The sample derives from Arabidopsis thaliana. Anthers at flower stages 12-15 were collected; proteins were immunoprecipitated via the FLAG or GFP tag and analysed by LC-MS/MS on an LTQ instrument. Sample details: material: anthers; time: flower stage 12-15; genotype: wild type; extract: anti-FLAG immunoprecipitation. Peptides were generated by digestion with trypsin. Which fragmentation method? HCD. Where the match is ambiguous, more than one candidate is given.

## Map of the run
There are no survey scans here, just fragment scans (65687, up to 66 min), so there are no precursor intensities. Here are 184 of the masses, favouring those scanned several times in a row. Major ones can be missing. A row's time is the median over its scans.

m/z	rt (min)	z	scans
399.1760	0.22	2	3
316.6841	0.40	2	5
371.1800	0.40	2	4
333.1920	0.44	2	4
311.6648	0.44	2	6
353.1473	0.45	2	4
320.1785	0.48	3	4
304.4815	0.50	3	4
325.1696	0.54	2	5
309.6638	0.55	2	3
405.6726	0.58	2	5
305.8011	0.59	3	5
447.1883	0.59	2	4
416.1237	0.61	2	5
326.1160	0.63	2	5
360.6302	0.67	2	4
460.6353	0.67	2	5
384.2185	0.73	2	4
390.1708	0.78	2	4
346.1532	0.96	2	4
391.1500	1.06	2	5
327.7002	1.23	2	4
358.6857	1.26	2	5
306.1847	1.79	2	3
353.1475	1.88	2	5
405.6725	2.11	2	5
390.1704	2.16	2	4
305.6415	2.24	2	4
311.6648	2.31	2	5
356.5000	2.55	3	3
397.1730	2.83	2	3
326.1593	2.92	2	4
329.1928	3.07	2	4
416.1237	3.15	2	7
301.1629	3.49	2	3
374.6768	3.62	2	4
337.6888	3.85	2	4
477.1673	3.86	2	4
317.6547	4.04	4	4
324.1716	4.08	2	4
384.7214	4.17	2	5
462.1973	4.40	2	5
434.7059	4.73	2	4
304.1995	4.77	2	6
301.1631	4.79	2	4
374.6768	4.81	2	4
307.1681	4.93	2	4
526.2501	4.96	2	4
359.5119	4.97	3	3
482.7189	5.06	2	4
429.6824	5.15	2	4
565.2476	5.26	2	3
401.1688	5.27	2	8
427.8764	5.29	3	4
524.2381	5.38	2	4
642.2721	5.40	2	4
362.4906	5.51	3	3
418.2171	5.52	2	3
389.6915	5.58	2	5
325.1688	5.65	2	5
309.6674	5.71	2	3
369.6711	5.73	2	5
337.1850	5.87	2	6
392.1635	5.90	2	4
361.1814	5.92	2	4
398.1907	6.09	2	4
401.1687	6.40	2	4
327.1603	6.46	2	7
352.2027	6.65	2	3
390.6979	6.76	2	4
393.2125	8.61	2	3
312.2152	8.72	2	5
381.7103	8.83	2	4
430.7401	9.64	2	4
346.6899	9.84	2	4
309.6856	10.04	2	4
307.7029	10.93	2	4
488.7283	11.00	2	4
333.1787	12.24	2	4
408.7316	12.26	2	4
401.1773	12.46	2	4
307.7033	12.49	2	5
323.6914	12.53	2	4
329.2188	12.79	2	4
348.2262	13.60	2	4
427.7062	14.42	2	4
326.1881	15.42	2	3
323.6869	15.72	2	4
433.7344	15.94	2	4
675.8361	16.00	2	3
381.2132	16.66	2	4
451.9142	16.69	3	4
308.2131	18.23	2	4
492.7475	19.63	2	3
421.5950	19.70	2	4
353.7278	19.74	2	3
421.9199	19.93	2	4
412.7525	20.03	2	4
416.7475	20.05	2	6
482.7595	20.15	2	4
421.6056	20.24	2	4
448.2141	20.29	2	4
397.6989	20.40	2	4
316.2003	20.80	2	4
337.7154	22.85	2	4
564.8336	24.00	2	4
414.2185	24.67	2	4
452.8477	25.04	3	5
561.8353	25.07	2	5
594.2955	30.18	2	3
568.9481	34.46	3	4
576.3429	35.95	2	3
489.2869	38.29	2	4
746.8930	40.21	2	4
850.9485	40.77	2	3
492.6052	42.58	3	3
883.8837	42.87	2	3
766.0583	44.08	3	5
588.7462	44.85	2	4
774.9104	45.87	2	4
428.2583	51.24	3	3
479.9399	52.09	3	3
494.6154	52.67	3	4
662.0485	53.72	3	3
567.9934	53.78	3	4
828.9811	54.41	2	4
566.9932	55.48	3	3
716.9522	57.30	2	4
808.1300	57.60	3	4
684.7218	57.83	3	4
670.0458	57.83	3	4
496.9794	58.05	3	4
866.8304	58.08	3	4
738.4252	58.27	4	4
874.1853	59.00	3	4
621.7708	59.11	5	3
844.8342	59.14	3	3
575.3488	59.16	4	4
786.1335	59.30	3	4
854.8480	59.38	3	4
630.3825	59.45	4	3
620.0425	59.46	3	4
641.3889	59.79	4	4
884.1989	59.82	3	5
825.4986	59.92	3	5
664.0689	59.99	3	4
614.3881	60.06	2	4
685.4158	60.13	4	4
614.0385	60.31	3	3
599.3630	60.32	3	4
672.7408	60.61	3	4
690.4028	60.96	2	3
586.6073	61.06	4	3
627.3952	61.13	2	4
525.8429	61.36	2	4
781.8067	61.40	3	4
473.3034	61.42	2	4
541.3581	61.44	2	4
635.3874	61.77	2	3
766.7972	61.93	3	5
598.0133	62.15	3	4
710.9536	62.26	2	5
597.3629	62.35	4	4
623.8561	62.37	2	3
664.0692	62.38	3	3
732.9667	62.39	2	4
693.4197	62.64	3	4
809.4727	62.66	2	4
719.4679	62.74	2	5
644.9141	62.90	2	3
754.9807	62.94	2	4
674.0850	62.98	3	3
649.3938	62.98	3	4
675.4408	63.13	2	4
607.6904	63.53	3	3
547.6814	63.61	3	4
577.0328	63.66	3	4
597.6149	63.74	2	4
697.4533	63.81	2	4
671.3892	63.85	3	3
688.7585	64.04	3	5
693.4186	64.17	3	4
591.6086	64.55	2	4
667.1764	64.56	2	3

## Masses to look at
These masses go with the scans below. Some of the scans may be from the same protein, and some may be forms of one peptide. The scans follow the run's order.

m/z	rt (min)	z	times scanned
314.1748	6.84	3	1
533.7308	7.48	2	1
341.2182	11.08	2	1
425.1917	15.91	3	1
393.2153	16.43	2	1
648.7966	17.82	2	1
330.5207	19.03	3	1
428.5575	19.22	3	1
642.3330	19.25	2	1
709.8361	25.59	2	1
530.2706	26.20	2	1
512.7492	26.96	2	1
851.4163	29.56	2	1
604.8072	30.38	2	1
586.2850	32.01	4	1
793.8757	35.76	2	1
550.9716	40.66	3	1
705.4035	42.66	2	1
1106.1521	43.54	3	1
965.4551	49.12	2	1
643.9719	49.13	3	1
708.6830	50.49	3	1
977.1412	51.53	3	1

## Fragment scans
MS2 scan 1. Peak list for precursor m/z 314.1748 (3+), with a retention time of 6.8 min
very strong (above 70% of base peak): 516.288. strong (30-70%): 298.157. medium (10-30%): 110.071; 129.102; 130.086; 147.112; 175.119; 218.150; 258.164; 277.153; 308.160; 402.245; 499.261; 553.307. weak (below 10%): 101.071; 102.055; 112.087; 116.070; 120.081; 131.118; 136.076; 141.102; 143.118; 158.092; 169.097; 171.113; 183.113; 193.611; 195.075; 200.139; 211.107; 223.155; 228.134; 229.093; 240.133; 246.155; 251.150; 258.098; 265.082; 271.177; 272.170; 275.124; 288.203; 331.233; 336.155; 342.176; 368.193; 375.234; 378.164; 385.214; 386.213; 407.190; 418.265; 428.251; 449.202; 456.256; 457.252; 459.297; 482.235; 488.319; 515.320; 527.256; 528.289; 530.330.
Candidate: IHHPPSPR [0.99]
From: Universal stress protein PHOS32 (PHOS32, Q8VYN9)
Assigned peaks:
ion	m/z
Imm-H	110.071
Imm-R-NH3	112.087
y1-NH3	158.092
y1	175.119
a2	223.155
b2	251.150
y2	272.170
y5++	277.153
y3-NH3	342.176
y4	456.256
y5	553.307

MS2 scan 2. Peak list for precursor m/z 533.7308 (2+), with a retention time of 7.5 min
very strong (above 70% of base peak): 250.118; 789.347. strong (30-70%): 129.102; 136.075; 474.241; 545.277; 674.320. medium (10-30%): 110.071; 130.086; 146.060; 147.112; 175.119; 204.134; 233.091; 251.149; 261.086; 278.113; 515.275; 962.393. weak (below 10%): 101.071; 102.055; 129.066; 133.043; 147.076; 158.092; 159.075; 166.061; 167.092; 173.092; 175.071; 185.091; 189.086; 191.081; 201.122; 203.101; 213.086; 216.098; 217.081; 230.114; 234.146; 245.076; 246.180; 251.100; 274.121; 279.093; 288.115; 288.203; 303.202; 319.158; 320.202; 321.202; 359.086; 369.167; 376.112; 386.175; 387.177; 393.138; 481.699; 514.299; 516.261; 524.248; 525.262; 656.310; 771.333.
Candidate: NYDEAGNQR [0.99]
From: COP9 signalosome complex subunit 2 (CSN2, Q8W207)
Assigned peaks:
ion	m/z
Imm-Q	101.071
Imm-E	102.055
internal AG	129.066
Imm-Y	136.075
y1-NH3	158.092
y1	175.119
internal DE-CO	217.081
internal DE	245.076
a2	250.118
b2-NH3	261.086
b2	278.113
b3-NH3	376.112
y7-H2O++	386.175
b3	393.138
y4	474.241
y5	545.277
y6-H2O	656.310
y6	674.320
y7-H2O	771.333
y7	789.347

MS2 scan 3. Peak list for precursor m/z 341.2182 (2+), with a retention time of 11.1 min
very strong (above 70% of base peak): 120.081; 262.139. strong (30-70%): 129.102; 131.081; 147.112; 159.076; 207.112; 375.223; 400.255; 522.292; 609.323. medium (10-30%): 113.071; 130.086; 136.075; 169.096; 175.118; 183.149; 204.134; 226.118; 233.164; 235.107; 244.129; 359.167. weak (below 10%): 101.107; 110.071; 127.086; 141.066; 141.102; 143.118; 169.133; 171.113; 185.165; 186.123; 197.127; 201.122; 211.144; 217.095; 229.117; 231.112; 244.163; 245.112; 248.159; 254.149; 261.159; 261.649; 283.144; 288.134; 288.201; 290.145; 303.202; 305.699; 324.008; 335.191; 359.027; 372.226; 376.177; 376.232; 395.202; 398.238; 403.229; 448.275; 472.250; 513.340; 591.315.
Candidate: APIPVGK [0.99]
From: Ferredoxin-dependent glutamate synthase 1, chloroplastic/mitochondrial (GLU1, Q9ZNZ7)
Assigned peaks:
ion	m/z
Imm-K	101.107
y1-H2O	129.102
y1-NH3	130.086
a2	141.102
y1	147.112
b2	169.096
y2-H2O	186.123
y2	204.134
y3	303.202
y6++	305.699
y4	400.255
y5	513.340

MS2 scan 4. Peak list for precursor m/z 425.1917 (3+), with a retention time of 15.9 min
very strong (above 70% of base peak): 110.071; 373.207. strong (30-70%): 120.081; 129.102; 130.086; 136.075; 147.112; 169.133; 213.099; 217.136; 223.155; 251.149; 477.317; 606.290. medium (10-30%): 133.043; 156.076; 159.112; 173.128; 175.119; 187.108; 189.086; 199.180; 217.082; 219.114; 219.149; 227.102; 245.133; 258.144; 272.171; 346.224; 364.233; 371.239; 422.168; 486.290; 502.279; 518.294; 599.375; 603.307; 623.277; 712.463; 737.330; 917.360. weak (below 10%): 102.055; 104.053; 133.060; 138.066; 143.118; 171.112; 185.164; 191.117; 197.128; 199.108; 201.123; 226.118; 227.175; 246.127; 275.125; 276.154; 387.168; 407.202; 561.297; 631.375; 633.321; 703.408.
Candidate: LGSVSDYC[Carbamidomethyl]VHH [0.25]; alternatively ESAHTPYDPEK [0.15]
Another sequence also explains some of the peaks.
From: Universal stress protein PHOS32 (PHOS32, Q8VYN9) (or a close relative), if the peptide is right
Assigned peaks (top candidate):
ion	m/z
Imm-H	110.071
Imm-C(cam)	133.043
Imm-Y	136.075
y1-H2O	138.066
a2	143.118
y1	156.076
b2	171.112
b3	258.144
y2-H2O	275.125
y7	917.360

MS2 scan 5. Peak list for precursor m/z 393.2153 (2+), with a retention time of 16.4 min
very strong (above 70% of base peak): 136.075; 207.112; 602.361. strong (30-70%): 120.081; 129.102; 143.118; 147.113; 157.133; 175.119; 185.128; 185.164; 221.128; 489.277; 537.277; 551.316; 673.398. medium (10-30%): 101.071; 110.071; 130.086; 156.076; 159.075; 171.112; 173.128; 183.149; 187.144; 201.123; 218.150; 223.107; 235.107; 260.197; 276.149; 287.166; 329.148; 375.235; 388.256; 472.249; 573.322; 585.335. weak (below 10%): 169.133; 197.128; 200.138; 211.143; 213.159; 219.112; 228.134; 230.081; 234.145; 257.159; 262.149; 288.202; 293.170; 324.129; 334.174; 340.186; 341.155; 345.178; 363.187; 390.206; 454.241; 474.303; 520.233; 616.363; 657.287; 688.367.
Candidate: AYYGLAK [0.90]
From: Chaperone protein dnaJ GFA2, mitochondrial (GFA2, Q8GWW8) (or a close relative)
Assigned peaks:
ion	m/z
y1-H2O	129.102
y1-NH3	130.086
Imm-Y	136.075
y1	147.113
y2-H2O	200.138
y2-NH3	201.123
a2	207.112
y2	218.150
b2	235.107
internal YGL	334.174
y4	388.256
y5	551.316

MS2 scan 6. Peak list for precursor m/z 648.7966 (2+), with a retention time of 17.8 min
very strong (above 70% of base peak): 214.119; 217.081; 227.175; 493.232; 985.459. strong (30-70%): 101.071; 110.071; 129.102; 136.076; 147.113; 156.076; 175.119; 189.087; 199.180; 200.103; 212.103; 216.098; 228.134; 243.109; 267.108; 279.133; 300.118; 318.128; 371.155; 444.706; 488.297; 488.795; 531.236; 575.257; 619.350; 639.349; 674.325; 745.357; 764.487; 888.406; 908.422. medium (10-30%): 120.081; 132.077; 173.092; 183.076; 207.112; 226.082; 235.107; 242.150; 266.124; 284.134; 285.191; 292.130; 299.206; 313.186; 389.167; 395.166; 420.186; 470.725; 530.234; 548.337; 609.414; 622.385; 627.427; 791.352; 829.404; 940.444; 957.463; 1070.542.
Candidate: SETAYAVYQQH [0.99]
From: Ferredoxin-dependent glutamate synthase 1, chloroplastic/mitochondrial (GLU1, Q9ZNZ7) (or a close relative)
Assigned peaks:
ion	m/z
Imm-Q	101.071
Imm-H	110.071
Imm-Y	136.076
y1	156.076
a2	189.087
b2	217.081
y2-H2O	266.124
y2-NH3	267.108
y2	284.134
b3-H2O	300.118
b3	318.128
b4-H2O	371.155
b4	389.167
y3-NH3	395.166
internal YQQ	420.186
y4	575.257
y5	674.325
y6	745.357
y7	908.422

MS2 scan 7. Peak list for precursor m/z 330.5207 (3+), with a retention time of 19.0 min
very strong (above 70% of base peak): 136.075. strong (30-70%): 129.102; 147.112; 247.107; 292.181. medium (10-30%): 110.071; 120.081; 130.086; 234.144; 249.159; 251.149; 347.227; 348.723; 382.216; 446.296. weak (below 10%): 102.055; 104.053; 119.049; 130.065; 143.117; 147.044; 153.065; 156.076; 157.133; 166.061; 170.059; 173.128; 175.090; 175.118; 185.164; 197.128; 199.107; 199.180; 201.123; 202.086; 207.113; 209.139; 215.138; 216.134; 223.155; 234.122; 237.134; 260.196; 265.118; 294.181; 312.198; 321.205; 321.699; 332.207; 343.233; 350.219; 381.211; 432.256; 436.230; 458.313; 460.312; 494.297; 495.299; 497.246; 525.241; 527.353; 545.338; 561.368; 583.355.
Candidate: EYLHVLSK as its M+1 isotope [0.99]
From: Anther-specific proline-rich protein APG (APG, P40602)
Assigned peaks:
ion	m/z
a1	102.055
Imm-H	110.071
y1-H2O	129.102
y1-NH3	130.086
Imm-Y	136.075
y1	147.112
internal LS-CO	173.128
internal LS	201.123
internal HV-CO	209.139
y4-NH3++	215.138
y2-H2O	216.134
internal LH-CO	223.155
y2	234.144
internal HV	237.134
internal LH	251.149
a2	265.118
y5++	292.181
y3	347.227
y6++	348.723
internal LHV	350.219
y4	446.296
b4-H2O	525.241
y5	583.355

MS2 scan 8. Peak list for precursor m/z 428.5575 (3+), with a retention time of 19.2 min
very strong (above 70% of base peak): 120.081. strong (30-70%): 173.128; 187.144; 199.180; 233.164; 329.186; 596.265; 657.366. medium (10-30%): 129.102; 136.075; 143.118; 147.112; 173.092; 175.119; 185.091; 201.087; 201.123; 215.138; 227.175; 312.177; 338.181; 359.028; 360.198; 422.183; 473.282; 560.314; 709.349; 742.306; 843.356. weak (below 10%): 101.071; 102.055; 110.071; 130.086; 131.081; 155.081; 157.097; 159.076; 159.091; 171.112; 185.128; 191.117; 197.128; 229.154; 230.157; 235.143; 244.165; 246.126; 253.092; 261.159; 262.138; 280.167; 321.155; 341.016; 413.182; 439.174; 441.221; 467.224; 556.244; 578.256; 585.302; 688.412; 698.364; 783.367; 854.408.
Candidate: LLTLTGEDEHR [0.99]
From: Enoyl-CoA delta isomerase 3 (ECI3, O23300)
Assigned peaks:
ion	m/z
Imm-E	102.055
Imm-H	110.071
y1	175.119
a2	199.180
b2	227.175
y2	312.177
y7++	422.183
y3	441.221
y4	556.244
y6	742.306
y7	843.356

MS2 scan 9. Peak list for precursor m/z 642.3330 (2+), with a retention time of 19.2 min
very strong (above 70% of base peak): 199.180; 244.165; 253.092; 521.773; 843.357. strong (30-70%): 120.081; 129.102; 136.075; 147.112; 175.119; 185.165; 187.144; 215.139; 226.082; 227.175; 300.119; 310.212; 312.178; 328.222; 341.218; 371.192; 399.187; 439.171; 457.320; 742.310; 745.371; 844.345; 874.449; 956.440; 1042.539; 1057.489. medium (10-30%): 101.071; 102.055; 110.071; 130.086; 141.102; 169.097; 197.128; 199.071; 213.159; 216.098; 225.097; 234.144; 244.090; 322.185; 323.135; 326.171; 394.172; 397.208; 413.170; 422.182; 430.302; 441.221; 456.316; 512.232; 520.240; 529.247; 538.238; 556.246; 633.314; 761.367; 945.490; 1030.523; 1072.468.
The same neutral mass as scan 8, in a different charge state and at about the same time. Recurring here: that scan's b2, y1, y2, y3, y4, y6, y7 and y7++.
Candidate: LLTLTGEDEHR [0.99]
From: Enoyl-CoA delta isomerase 3 (ECI3, O23300)
Assigned peaks:
ion	m/z
Imm-E	102.055
Imm-H	110.071
y1	175.119
a2	199.180
b2	227.175
b3-H2O	310.212
y2	312.178
b3	328.222
y7++	422.182
y3	441.221
y9-H2O++	520.240
y9++	529.247
y4-H2O	538.238
y4	556.246
y6	742.310
y7	843.357
y8	956.440
y9	1057.489

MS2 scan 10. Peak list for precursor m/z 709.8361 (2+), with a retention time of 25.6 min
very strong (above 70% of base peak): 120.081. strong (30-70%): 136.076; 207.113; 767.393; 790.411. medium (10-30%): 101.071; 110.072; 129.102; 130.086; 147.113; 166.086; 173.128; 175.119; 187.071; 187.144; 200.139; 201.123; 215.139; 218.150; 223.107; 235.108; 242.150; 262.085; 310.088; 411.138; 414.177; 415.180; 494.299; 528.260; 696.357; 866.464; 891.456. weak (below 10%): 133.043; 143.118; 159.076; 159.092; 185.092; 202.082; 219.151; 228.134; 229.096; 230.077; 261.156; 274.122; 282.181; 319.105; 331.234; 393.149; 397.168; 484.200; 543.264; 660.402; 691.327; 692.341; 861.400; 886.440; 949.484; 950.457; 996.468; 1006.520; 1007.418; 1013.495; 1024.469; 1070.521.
Candidate: FSNGM[Oxidation]VASDYLAK [0.99]
From: Anther-specific proline-rich protein APG (APG, P40602)
Assigned peaks:
ion	m/z
Imm-F	120.081
y1-H2O	129.102
y1-NH3	130.086
Imm-Y	136.076
y1	147.113
internal AS	159.076
y2-H2O	200.139
y2-NH3	201.123
internal SN	202.082
a2	207.113
y2	218.150
b2	235.108
internal NGM[Oxidation]	319.105
y3	331.234
y4	494.299
y6	696.357
y7	767.393
y8	866.464
y9-NH3	996.468
y10-CH4SO	1006.520
y9	1013.495
y10	1070.521

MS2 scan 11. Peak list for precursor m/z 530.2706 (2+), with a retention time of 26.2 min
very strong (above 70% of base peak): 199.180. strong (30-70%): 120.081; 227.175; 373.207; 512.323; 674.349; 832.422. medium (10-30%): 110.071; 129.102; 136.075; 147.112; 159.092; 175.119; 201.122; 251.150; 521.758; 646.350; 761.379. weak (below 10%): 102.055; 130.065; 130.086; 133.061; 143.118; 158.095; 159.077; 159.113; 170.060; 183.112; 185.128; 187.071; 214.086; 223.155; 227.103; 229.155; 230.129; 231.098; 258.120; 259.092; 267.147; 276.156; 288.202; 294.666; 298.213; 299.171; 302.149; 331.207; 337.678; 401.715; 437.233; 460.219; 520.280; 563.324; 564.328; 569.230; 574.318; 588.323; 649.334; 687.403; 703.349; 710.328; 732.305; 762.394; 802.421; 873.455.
Candidate: WAVDHYIR [0.90]
From: Universal stress protein PHOS32 (PHOS32, Q8VYN9) (or a close relative)
Assigned peaks:
ion	m/z
Imm-H	110.071
Imm-Y	136.075
y1-NH3	158.095
Imm-W	159.092
y1	175.119
a2	230.129
b2	258.120
y2	288.202
y4++	294.666
y6++	401.715
y7++	437.233
parent-NH3++	521.758
y4	588.323
y5	703.349
y6	802.421
y7	873.455

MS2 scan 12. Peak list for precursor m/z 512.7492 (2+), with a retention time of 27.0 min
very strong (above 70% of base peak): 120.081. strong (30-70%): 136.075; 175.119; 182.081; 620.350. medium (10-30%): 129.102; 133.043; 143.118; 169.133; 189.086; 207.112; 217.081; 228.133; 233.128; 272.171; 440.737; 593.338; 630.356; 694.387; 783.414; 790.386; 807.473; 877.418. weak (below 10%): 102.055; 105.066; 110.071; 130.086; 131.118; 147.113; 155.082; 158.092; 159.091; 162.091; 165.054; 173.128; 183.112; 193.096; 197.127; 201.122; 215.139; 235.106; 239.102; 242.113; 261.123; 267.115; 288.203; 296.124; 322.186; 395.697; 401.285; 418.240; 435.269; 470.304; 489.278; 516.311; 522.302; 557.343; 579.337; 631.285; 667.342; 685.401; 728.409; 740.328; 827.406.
Candidate: FSC[Carbamidomethyl]NDLLR [0.99]
From: N-terminal acetyltransferase B complex catalytic subunit NAA20 (NAA20, Q8LGI8)
Assigned peaks:
ion	m/z
Imm-F	120.081
Imm-C(cam)	133.043
y1-NH3	158.092
y1	175.119
a2	207.112
b2	235.106
y2	288.203
y6++	395.697
y3	401.285
y4	516.311
y5	630.356
y6	790.386
y7	877.418

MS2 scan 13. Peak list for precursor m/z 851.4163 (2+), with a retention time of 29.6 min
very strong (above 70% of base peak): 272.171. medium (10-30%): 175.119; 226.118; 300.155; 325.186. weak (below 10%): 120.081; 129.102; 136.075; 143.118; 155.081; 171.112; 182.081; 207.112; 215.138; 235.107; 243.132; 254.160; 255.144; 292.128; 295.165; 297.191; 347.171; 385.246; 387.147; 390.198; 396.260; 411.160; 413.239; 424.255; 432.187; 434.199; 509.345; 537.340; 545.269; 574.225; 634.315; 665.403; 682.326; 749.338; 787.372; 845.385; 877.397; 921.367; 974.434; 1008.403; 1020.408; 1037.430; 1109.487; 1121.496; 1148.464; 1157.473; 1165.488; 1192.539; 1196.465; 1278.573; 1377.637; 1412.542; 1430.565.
Candidate: PGAVVLQC[Carbamidomethyl]GADSLSGDR [0.99]
From: Histone deacetylase 19 (HDA19, O22446)
Assigned peaks:
ion	m/z
b2	155.081
y1	175.119
b3	226.118
a4	297.191
b4	325.186
a5	396.260
b5	424.255
y4	434.199
a6	509.345
b6	537.340
y6	634.315
b7	665.403
y7	749.338
y9	877.397
y10-NH3	1020.408
y10	1037.430
y11-NH3	1148.464
y11	1165.488
y12	1278.573
y13	1377.637

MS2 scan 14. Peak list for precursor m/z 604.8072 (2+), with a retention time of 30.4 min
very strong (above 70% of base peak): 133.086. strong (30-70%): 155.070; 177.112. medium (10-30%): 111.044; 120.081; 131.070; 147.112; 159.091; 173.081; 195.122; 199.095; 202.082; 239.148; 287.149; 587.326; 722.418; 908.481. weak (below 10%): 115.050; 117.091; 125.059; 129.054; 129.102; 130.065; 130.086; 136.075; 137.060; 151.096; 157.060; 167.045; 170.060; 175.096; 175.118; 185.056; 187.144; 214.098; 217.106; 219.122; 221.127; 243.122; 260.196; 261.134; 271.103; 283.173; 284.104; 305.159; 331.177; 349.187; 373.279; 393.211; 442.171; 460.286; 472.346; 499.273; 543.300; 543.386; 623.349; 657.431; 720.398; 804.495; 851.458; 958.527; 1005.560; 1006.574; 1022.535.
Candidate: WNGEVYATIR [0.90]
From: Enoyl-CoA delta isomerase 3 (ECI3, O23300)
Assigned peaks:
ion	m/z
Imm-Y	136.075
Imm-W	159.091
y1	175.118
b2-NH3	284.104
y4	460.286
y5	623.349
y6	722.418
y7	851.458
y8	908.481

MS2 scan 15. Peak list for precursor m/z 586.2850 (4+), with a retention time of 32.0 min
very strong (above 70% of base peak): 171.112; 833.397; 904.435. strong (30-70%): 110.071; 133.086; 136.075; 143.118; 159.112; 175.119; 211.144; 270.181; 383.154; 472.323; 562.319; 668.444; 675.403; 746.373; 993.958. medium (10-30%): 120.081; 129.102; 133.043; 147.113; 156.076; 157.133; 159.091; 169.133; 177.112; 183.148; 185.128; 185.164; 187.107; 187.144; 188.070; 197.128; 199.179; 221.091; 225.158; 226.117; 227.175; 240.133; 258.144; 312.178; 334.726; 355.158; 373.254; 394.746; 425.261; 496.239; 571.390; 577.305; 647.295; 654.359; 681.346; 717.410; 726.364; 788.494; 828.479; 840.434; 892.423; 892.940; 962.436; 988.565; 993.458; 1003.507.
Candidate: LGSVSDYC[Carbamidomethyl]VHHC[Carbamidomethyl]VC[Carbamidomethyl]PVVVVR [0.99]
From: Universal stress protein PHOS32 (PHOS32, Q8VYN9) (or a close relative)
Assigned peaks:
ion	m/z
Imm-H	110.071
Imm-C(cam)	133.043
Imm-Y	136.075
a2	143.118
b2	171.112
y1	175.119
b3-H2O	240.133
b3	258.144
y6++	334.726
y3	373.254
y4	472.323
y5	571.390
y6	668.444
y11++	681.346
y7	828.479
y14++	892.423
y16++	993.458
y16++ isotope	993.958

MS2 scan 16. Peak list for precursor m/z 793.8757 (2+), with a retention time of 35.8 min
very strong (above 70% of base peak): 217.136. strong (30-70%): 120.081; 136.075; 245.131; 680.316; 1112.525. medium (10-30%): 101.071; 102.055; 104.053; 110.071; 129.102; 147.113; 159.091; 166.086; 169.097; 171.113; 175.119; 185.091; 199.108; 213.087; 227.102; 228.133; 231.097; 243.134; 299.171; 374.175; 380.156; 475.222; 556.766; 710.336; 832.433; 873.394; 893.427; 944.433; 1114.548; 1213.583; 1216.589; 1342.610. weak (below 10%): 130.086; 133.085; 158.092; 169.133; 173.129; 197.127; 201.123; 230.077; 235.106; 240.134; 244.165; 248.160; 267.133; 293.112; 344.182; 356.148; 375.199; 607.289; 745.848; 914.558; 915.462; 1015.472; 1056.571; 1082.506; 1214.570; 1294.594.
Candidate: MLETPAAYGFEETK [0.99]
From: Anther-specific proline-rich protein APG (APG, P40602)
Assigned peaks:
ion	m/z
Imm-E	102.055
Imm-M	104.053
Imm-F	120.081
y1-H2O	129.102
y1-NH3	130.086
Imm-Y	136.075
y1	147.113
internal PA	169.097
internal TP-CO	171.113
internal TP	199.108
internal ET-H2O	213.087
a2	217.136
internal ET	231.097
internal AY	235.106
internal PAA	240.134
internal LE	243.134
b2	245.131
y2	248.160
internal LET	344.182
b3	374.175
b4	475.222
y10++	556.766
y11++	607.289
y6	710.336
y7	873.394
y8	944.433
y9	1015.472
y10	1112.525
y11	1213.583
y12	1342.610

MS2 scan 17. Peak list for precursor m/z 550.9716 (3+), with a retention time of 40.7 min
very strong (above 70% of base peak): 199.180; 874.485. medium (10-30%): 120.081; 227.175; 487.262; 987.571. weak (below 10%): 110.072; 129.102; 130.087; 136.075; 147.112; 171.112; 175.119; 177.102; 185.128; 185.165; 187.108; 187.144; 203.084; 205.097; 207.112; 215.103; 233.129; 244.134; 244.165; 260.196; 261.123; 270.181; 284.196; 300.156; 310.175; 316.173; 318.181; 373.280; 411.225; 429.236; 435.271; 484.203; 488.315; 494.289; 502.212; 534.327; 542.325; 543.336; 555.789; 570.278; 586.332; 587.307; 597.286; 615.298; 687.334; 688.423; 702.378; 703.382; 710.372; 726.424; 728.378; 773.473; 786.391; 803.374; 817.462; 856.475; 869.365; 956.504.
Candidate: IGVIGTPPLGC[Carbamidomethyl]VPSQR [0.90]
From: Anther-specific proline-rich protein APG (APG, P40602)
Assigned peaks:
ion	m/z
b2	171.112
y1	175.119
y4++	244.134
b3	270.181
y4	487.262
y10++	555.789
y5	586.332
y7	803.374
Further peaks fit a co-eluting peptide: IIGESLDLIK (2+, m/z 550.83): y1 147.112, b2 227.175, y2 260.196, b3 284.196, y3 373.280, y6 688.423, b7 728.378, y7 817.462, y8 874.485, y9 987.571

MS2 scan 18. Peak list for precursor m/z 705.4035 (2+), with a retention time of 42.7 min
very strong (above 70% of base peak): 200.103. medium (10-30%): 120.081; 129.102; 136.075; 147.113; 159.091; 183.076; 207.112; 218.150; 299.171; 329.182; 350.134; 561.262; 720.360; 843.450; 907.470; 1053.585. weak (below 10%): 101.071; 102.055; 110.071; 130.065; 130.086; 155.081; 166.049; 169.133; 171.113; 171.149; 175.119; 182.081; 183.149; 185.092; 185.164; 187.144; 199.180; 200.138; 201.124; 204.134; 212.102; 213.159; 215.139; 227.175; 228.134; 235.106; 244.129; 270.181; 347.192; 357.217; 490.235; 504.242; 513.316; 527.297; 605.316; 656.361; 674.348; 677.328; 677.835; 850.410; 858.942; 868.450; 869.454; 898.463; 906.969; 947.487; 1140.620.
Candidate: IGVSPIGC[Carbamidomethyl]IPIQR [0.75]
From: a variant or close relative of Anther-specific proline-rich protein APG (APG, P40602), if the peptide is right
Assigned peaks:
ion	m/z
Imm-Q	101.071
b2	171.113
y1	175.119
b3	270.181
b4	357.217
y4	513.316
y9++	527.297
y7	843.450
y9	1053.585
y10	1140.620

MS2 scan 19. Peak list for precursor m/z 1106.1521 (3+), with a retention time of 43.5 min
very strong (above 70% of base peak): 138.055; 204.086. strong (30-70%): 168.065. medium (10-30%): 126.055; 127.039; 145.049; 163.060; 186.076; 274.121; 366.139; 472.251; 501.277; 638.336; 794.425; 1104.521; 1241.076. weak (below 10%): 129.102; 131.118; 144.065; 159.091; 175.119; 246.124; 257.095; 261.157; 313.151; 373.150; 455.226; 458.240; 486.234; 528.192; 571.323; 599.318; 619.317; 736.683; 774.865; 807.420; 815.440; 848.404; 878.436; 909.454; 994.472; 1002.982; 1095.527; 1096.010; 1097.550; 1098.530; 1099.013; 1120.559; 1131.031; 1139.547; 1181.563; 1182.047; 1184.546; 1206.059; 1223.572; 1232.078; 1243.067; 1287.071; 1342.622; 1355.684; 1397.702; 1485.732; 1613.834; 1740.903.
Candidate: IC[Carbamidomethyl]PNTSSYLFWDGVHPTQR, glycosylated (about 1038 Da of glycan, composition uncertain) [0.90]
From: Anther-specific proline-rich protein APG (APG, P40602)
Assigned peaks:
ion	m/z
HexNAc fragment oxonium	138.055
HexNAc fragment oxonium	144.065
Imm-W	159.091
HexNAc-2H2O oxonium	168.065
y1	175.119
HexNAc-H2O oxonium	186.076
HexNAc oxonium	204.086
a2	246.124
internal LF	261.157
b2	274.121
internal PNT	313.151
HexHexNAc oxonium	366.139
y8++	455.226
y4	501.277
Hex2HexNAc oxonium	528.192
y5	638.336
y7	794.425
y8	909.454
y17-NH3++	994.472
y17++	1002.982
y9	1095.527
Y0++	1139.547
Y1++	1241.076
Y2++	1342.622
y11	1355.684

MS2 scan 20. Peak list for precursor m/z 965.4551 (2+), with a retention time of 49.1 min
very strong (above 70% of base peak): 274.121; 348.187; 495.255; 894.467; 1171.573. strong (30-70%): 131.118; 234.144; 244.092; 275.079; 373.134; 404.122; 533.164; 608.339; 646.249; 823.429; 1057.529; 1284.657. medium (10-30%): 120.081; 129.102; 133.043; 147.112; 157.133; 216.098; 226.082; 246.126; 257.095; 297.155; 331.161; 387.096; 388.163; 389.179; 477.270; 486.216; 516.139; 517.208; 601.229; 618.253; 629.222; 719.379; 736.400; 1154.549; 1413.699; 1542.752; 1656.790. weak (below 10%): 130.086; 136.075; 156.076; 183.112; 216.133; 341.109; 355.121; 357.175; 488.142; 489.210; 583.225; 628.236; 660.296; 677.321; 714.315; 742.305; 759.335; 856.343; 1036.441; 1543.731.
Candidate: IC[Carbamidomethyl]NEELNYASQLFNSK [0.99]
From: Anther-specific proline-rich protein APG (APG, P40602)
Assigned peaks:
ion	m/z
Imm-F	120.081
y1-H2O	129.102
y1-NH3	130.086
Imm-C(cam)	133.043
Imm-Y	136.075
y1	147.112
internal SQ	216.098
y2-H2O	216.133
internal NE-H2O	226.082
y2	234.144
internal NE	244.092
a2	246.126
b2	274.121
internal C[Carbamidomethyl]N	275.079
y3-NH3	331.161
y3	348.187
internal NEE-H2O	355.121
internal ELN	357.175
internal NEE	373.134
b3	388.163
internal C[Carbamidomethyl]NE	404.122
internal NEEL	486.216
a4	489.210
y4	495.255
b4	517.208
internal C[Carbamidomethyl]NEE	533.164
y5	608.339
a5	618.253
b5-H2O	628.236
b5-NH3	629.222
b5	646.249
y6	736.400
b6-NH3	742.305
b6	759.335
y7	823.429
b7-NH3	856.343
y8	894.467
b8	1036.441
y9	1057.529
y10-NH3	1154.549
y10	1171.573
y11	1284.657
y12	1413.699
y13	1542.752
y14	1656.790

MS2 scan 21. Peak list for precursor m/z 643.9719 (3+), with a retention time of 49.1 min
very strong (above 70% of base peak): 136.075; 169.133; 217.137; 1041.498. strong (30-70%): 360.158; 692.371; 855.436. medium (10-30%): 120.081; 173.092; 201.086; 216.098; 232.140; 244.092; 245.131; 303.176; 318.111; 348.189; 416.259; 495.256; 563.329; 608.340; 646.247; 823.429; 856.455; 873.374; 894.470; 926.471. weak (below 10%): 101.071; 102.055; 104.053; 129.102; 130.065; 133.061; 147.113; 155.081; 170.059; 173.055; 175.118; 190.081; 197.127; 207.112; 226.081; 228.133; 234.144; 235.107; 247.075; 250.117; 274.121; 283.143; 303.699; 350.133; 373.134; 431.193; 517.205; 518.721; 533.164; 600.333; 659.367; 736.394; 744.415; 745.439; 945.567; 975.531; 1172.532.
The same neutral mass as scan 20, in a different charge state and at about the same time. Recurring here: scan 20's y1, y2, y3, y4, y5, y6, y7 and y8.
Candidate: IC[Carbamidomethyl]NEELNYASQLFNSK [0.99]
From: Anther-specific proline-rich protein APG (APG, P40602)
Assigned peaks:
ion	m/z
Imm-Q	101.071
Imm-E	102.055
Imm-F	120.081
y1-H2O	129.102
Imm-Y	136.075
y1	147.113
y2	234.144
b2	274.121
y3	348.189
internal NEE	373.134
y4	495.256
b4	517.205
internal C[Carbamidomethyl]NEE	533.164
y5	608.340
b5	646.247
y6	736.394
y7	823.429
b7	873.374
y8	894.470
Further peaks fit a co-eluting peptide: LMDAYEFLAGR (2+, m/z 643.31): y1 175.118, y2 232.140, b2 245.131, y3 303.176, b3 360.158, y4 416.259, b4 431.193, y5 563.329, y6 692.371, y7 855.436, y8 926.471, y9 1041.498, y10 1172.532

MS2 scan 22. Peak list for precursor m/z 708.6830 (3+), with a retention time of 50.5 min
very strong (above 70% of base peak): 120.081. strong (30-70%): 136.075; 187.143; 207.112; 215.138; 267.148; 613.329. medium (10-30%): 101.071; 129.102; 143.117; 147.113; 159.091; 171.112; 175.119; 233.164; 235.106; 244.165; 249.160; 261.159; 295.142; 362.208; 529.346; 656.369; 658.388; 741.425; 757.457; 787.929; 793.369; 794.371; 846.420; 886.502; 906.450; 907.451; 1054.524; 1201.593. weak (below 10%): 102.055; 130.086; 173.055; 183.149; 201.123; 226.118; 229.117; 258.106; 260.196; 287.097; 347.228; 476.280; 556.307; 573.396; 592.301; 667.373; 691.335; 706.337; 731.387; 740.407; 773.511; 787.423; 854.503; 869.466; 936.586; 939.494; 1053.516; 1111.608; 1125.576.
Candidate: FFSNGFDLAWAQSAGHGAIK [0.90]
From: Enoyl-CoA delta isomerase 3 (ECI3, O23300)
Assigned peaks:
ion	m/z
Imm-Q	101.071
Imm-F	120.081
y1-H2O	129.102
y1-NH3	130.086
y1	147.113
Imm-W	159.091
y2	260.196
a2	267.148
b2	295.142
y8	740.407
y18-H2O++	906.450
y10	939.494
y11	1125.576

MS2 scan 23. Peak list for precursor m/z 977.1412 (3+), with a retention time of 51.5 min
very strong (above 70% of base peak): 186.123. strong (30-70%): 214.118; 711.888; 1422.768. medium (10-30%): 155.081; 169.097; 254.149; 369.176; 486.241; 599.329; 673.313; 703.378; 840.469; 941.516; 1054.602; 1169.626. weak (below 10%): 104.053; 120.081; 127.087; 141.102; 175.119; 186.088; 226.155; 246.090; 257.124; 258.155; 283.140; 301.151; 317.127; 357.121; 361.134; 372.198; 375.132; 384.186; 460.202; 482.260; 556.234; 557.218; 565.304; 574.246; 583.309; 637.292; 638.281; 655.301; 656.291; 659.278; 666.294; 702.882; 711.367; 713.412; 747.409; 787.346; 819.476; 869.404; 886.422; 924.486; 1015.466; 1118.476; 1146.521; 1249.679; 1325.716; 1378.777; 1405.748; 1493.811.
Candidate: none found

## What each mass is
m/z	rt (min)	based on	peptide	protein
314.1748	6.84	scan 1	IHHPPSPR	PHOS32
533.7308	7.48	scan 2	NYDEAGNQR	CSN2
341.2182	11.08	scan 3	APIPVGK	GLU1
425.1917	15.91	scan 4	LGSVSDYC[Carbamidomethyl]VHH (only a guess)	PHOS32 (or a close relative), if the peptide is right
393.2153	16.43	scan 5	AYYGLAK	GFA2 (or a close relative)
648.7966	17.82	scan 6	SETAYAVYQQH	GLU1 (or a close relative)
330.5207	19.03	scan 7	EYLHVLSK as its M+1 isotope	APG
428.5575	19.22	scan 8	LLTLTGEDEHR	ECI3
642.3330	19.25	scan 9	LLTLTGEDEHR	ECI3
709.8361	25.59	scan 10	FSNGM[Oxidation]VASDYLAK	APG
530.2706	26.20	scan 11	WAVDHYIR	PHOS32 (or a close relative)
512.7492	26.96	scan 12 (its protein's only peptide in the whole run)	FSC[Carbamidomethyl]NDLLR	NAA20 (rests on one peptide)
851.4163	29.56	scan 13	PGAVVLQC[Carbamidomethyl]GADSLSGDR	HDA19
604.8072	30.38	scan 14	WNGEVYATIR	ECI3
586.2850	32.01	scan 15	LGSVSDYC[Carbamidomethyl]VHHC[Carbamidomethyl]VC[Carbamidomethyl]PVVVVR	PHOS32 (or a close relative)
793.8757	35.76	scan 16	MLETPAAYGFEETK	APG
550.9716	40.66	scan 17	IGVIGTPPLGC[Carbamidomethyl]VPSQR	APG
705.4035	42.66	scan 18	IGVSPIGC[Carbamidomethyl]IPIQR (uncertain)	a variant or close relative of APG, if the peptide is right
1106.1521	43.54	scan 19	IC[Carbamidomethyl]PNTSSYLFWDGVHPTQR with an N-glycan of about 1038 Da, composition not settled	APG
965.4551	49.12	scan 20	IC[Carbamidomethyl]NEELNYASQLFNSK	APG
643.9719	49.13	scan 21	IC[Carbamidomethyl]NEELNYASQLFNSK	APG
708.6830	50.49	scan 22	FFSNGFDLAWAQSAGHGAIK	ECI3
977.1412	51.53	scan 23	unknown	-

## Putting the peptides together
- Scans 1, 11 and 15: 3 peptides of Universal stress protein PHOS32 (PHOS32, Q8VYN9). These scans cover residues 16-23, 66-73 and 184-203 of its 242 residues. 2 of the peptides could also come from a close relative. Scan 4 may belong here too.
- Scans 3 and 6: 2 peptides of Ferredoxin-dependent glutamate synthase 1, chloroplastic/mitochondrial (GLU1, Q9ZNZ7). These scans cover residues 924-934 and 954-960 of its 1622 residues. 1 of the peptides could also come from a close relative.
- Scans 7, 10, 16, 17, 19, 20 and 21: 6 peptides of Anther-specific proline-rich protein APG (APG, P40602). These scans cover residues 245-257, 397-412, 418-433, 462-475, 497-515 and 527-534 of its 534 residues. Scan 18 may belong here too.
- Scans 8, 9, 14 and 22: 3 peptides of Enoyl-CoA delta isomerase 3 (ECI3, O23300). These scans cover residues 12-22, 56-75 and 206-215 of its 238 residues.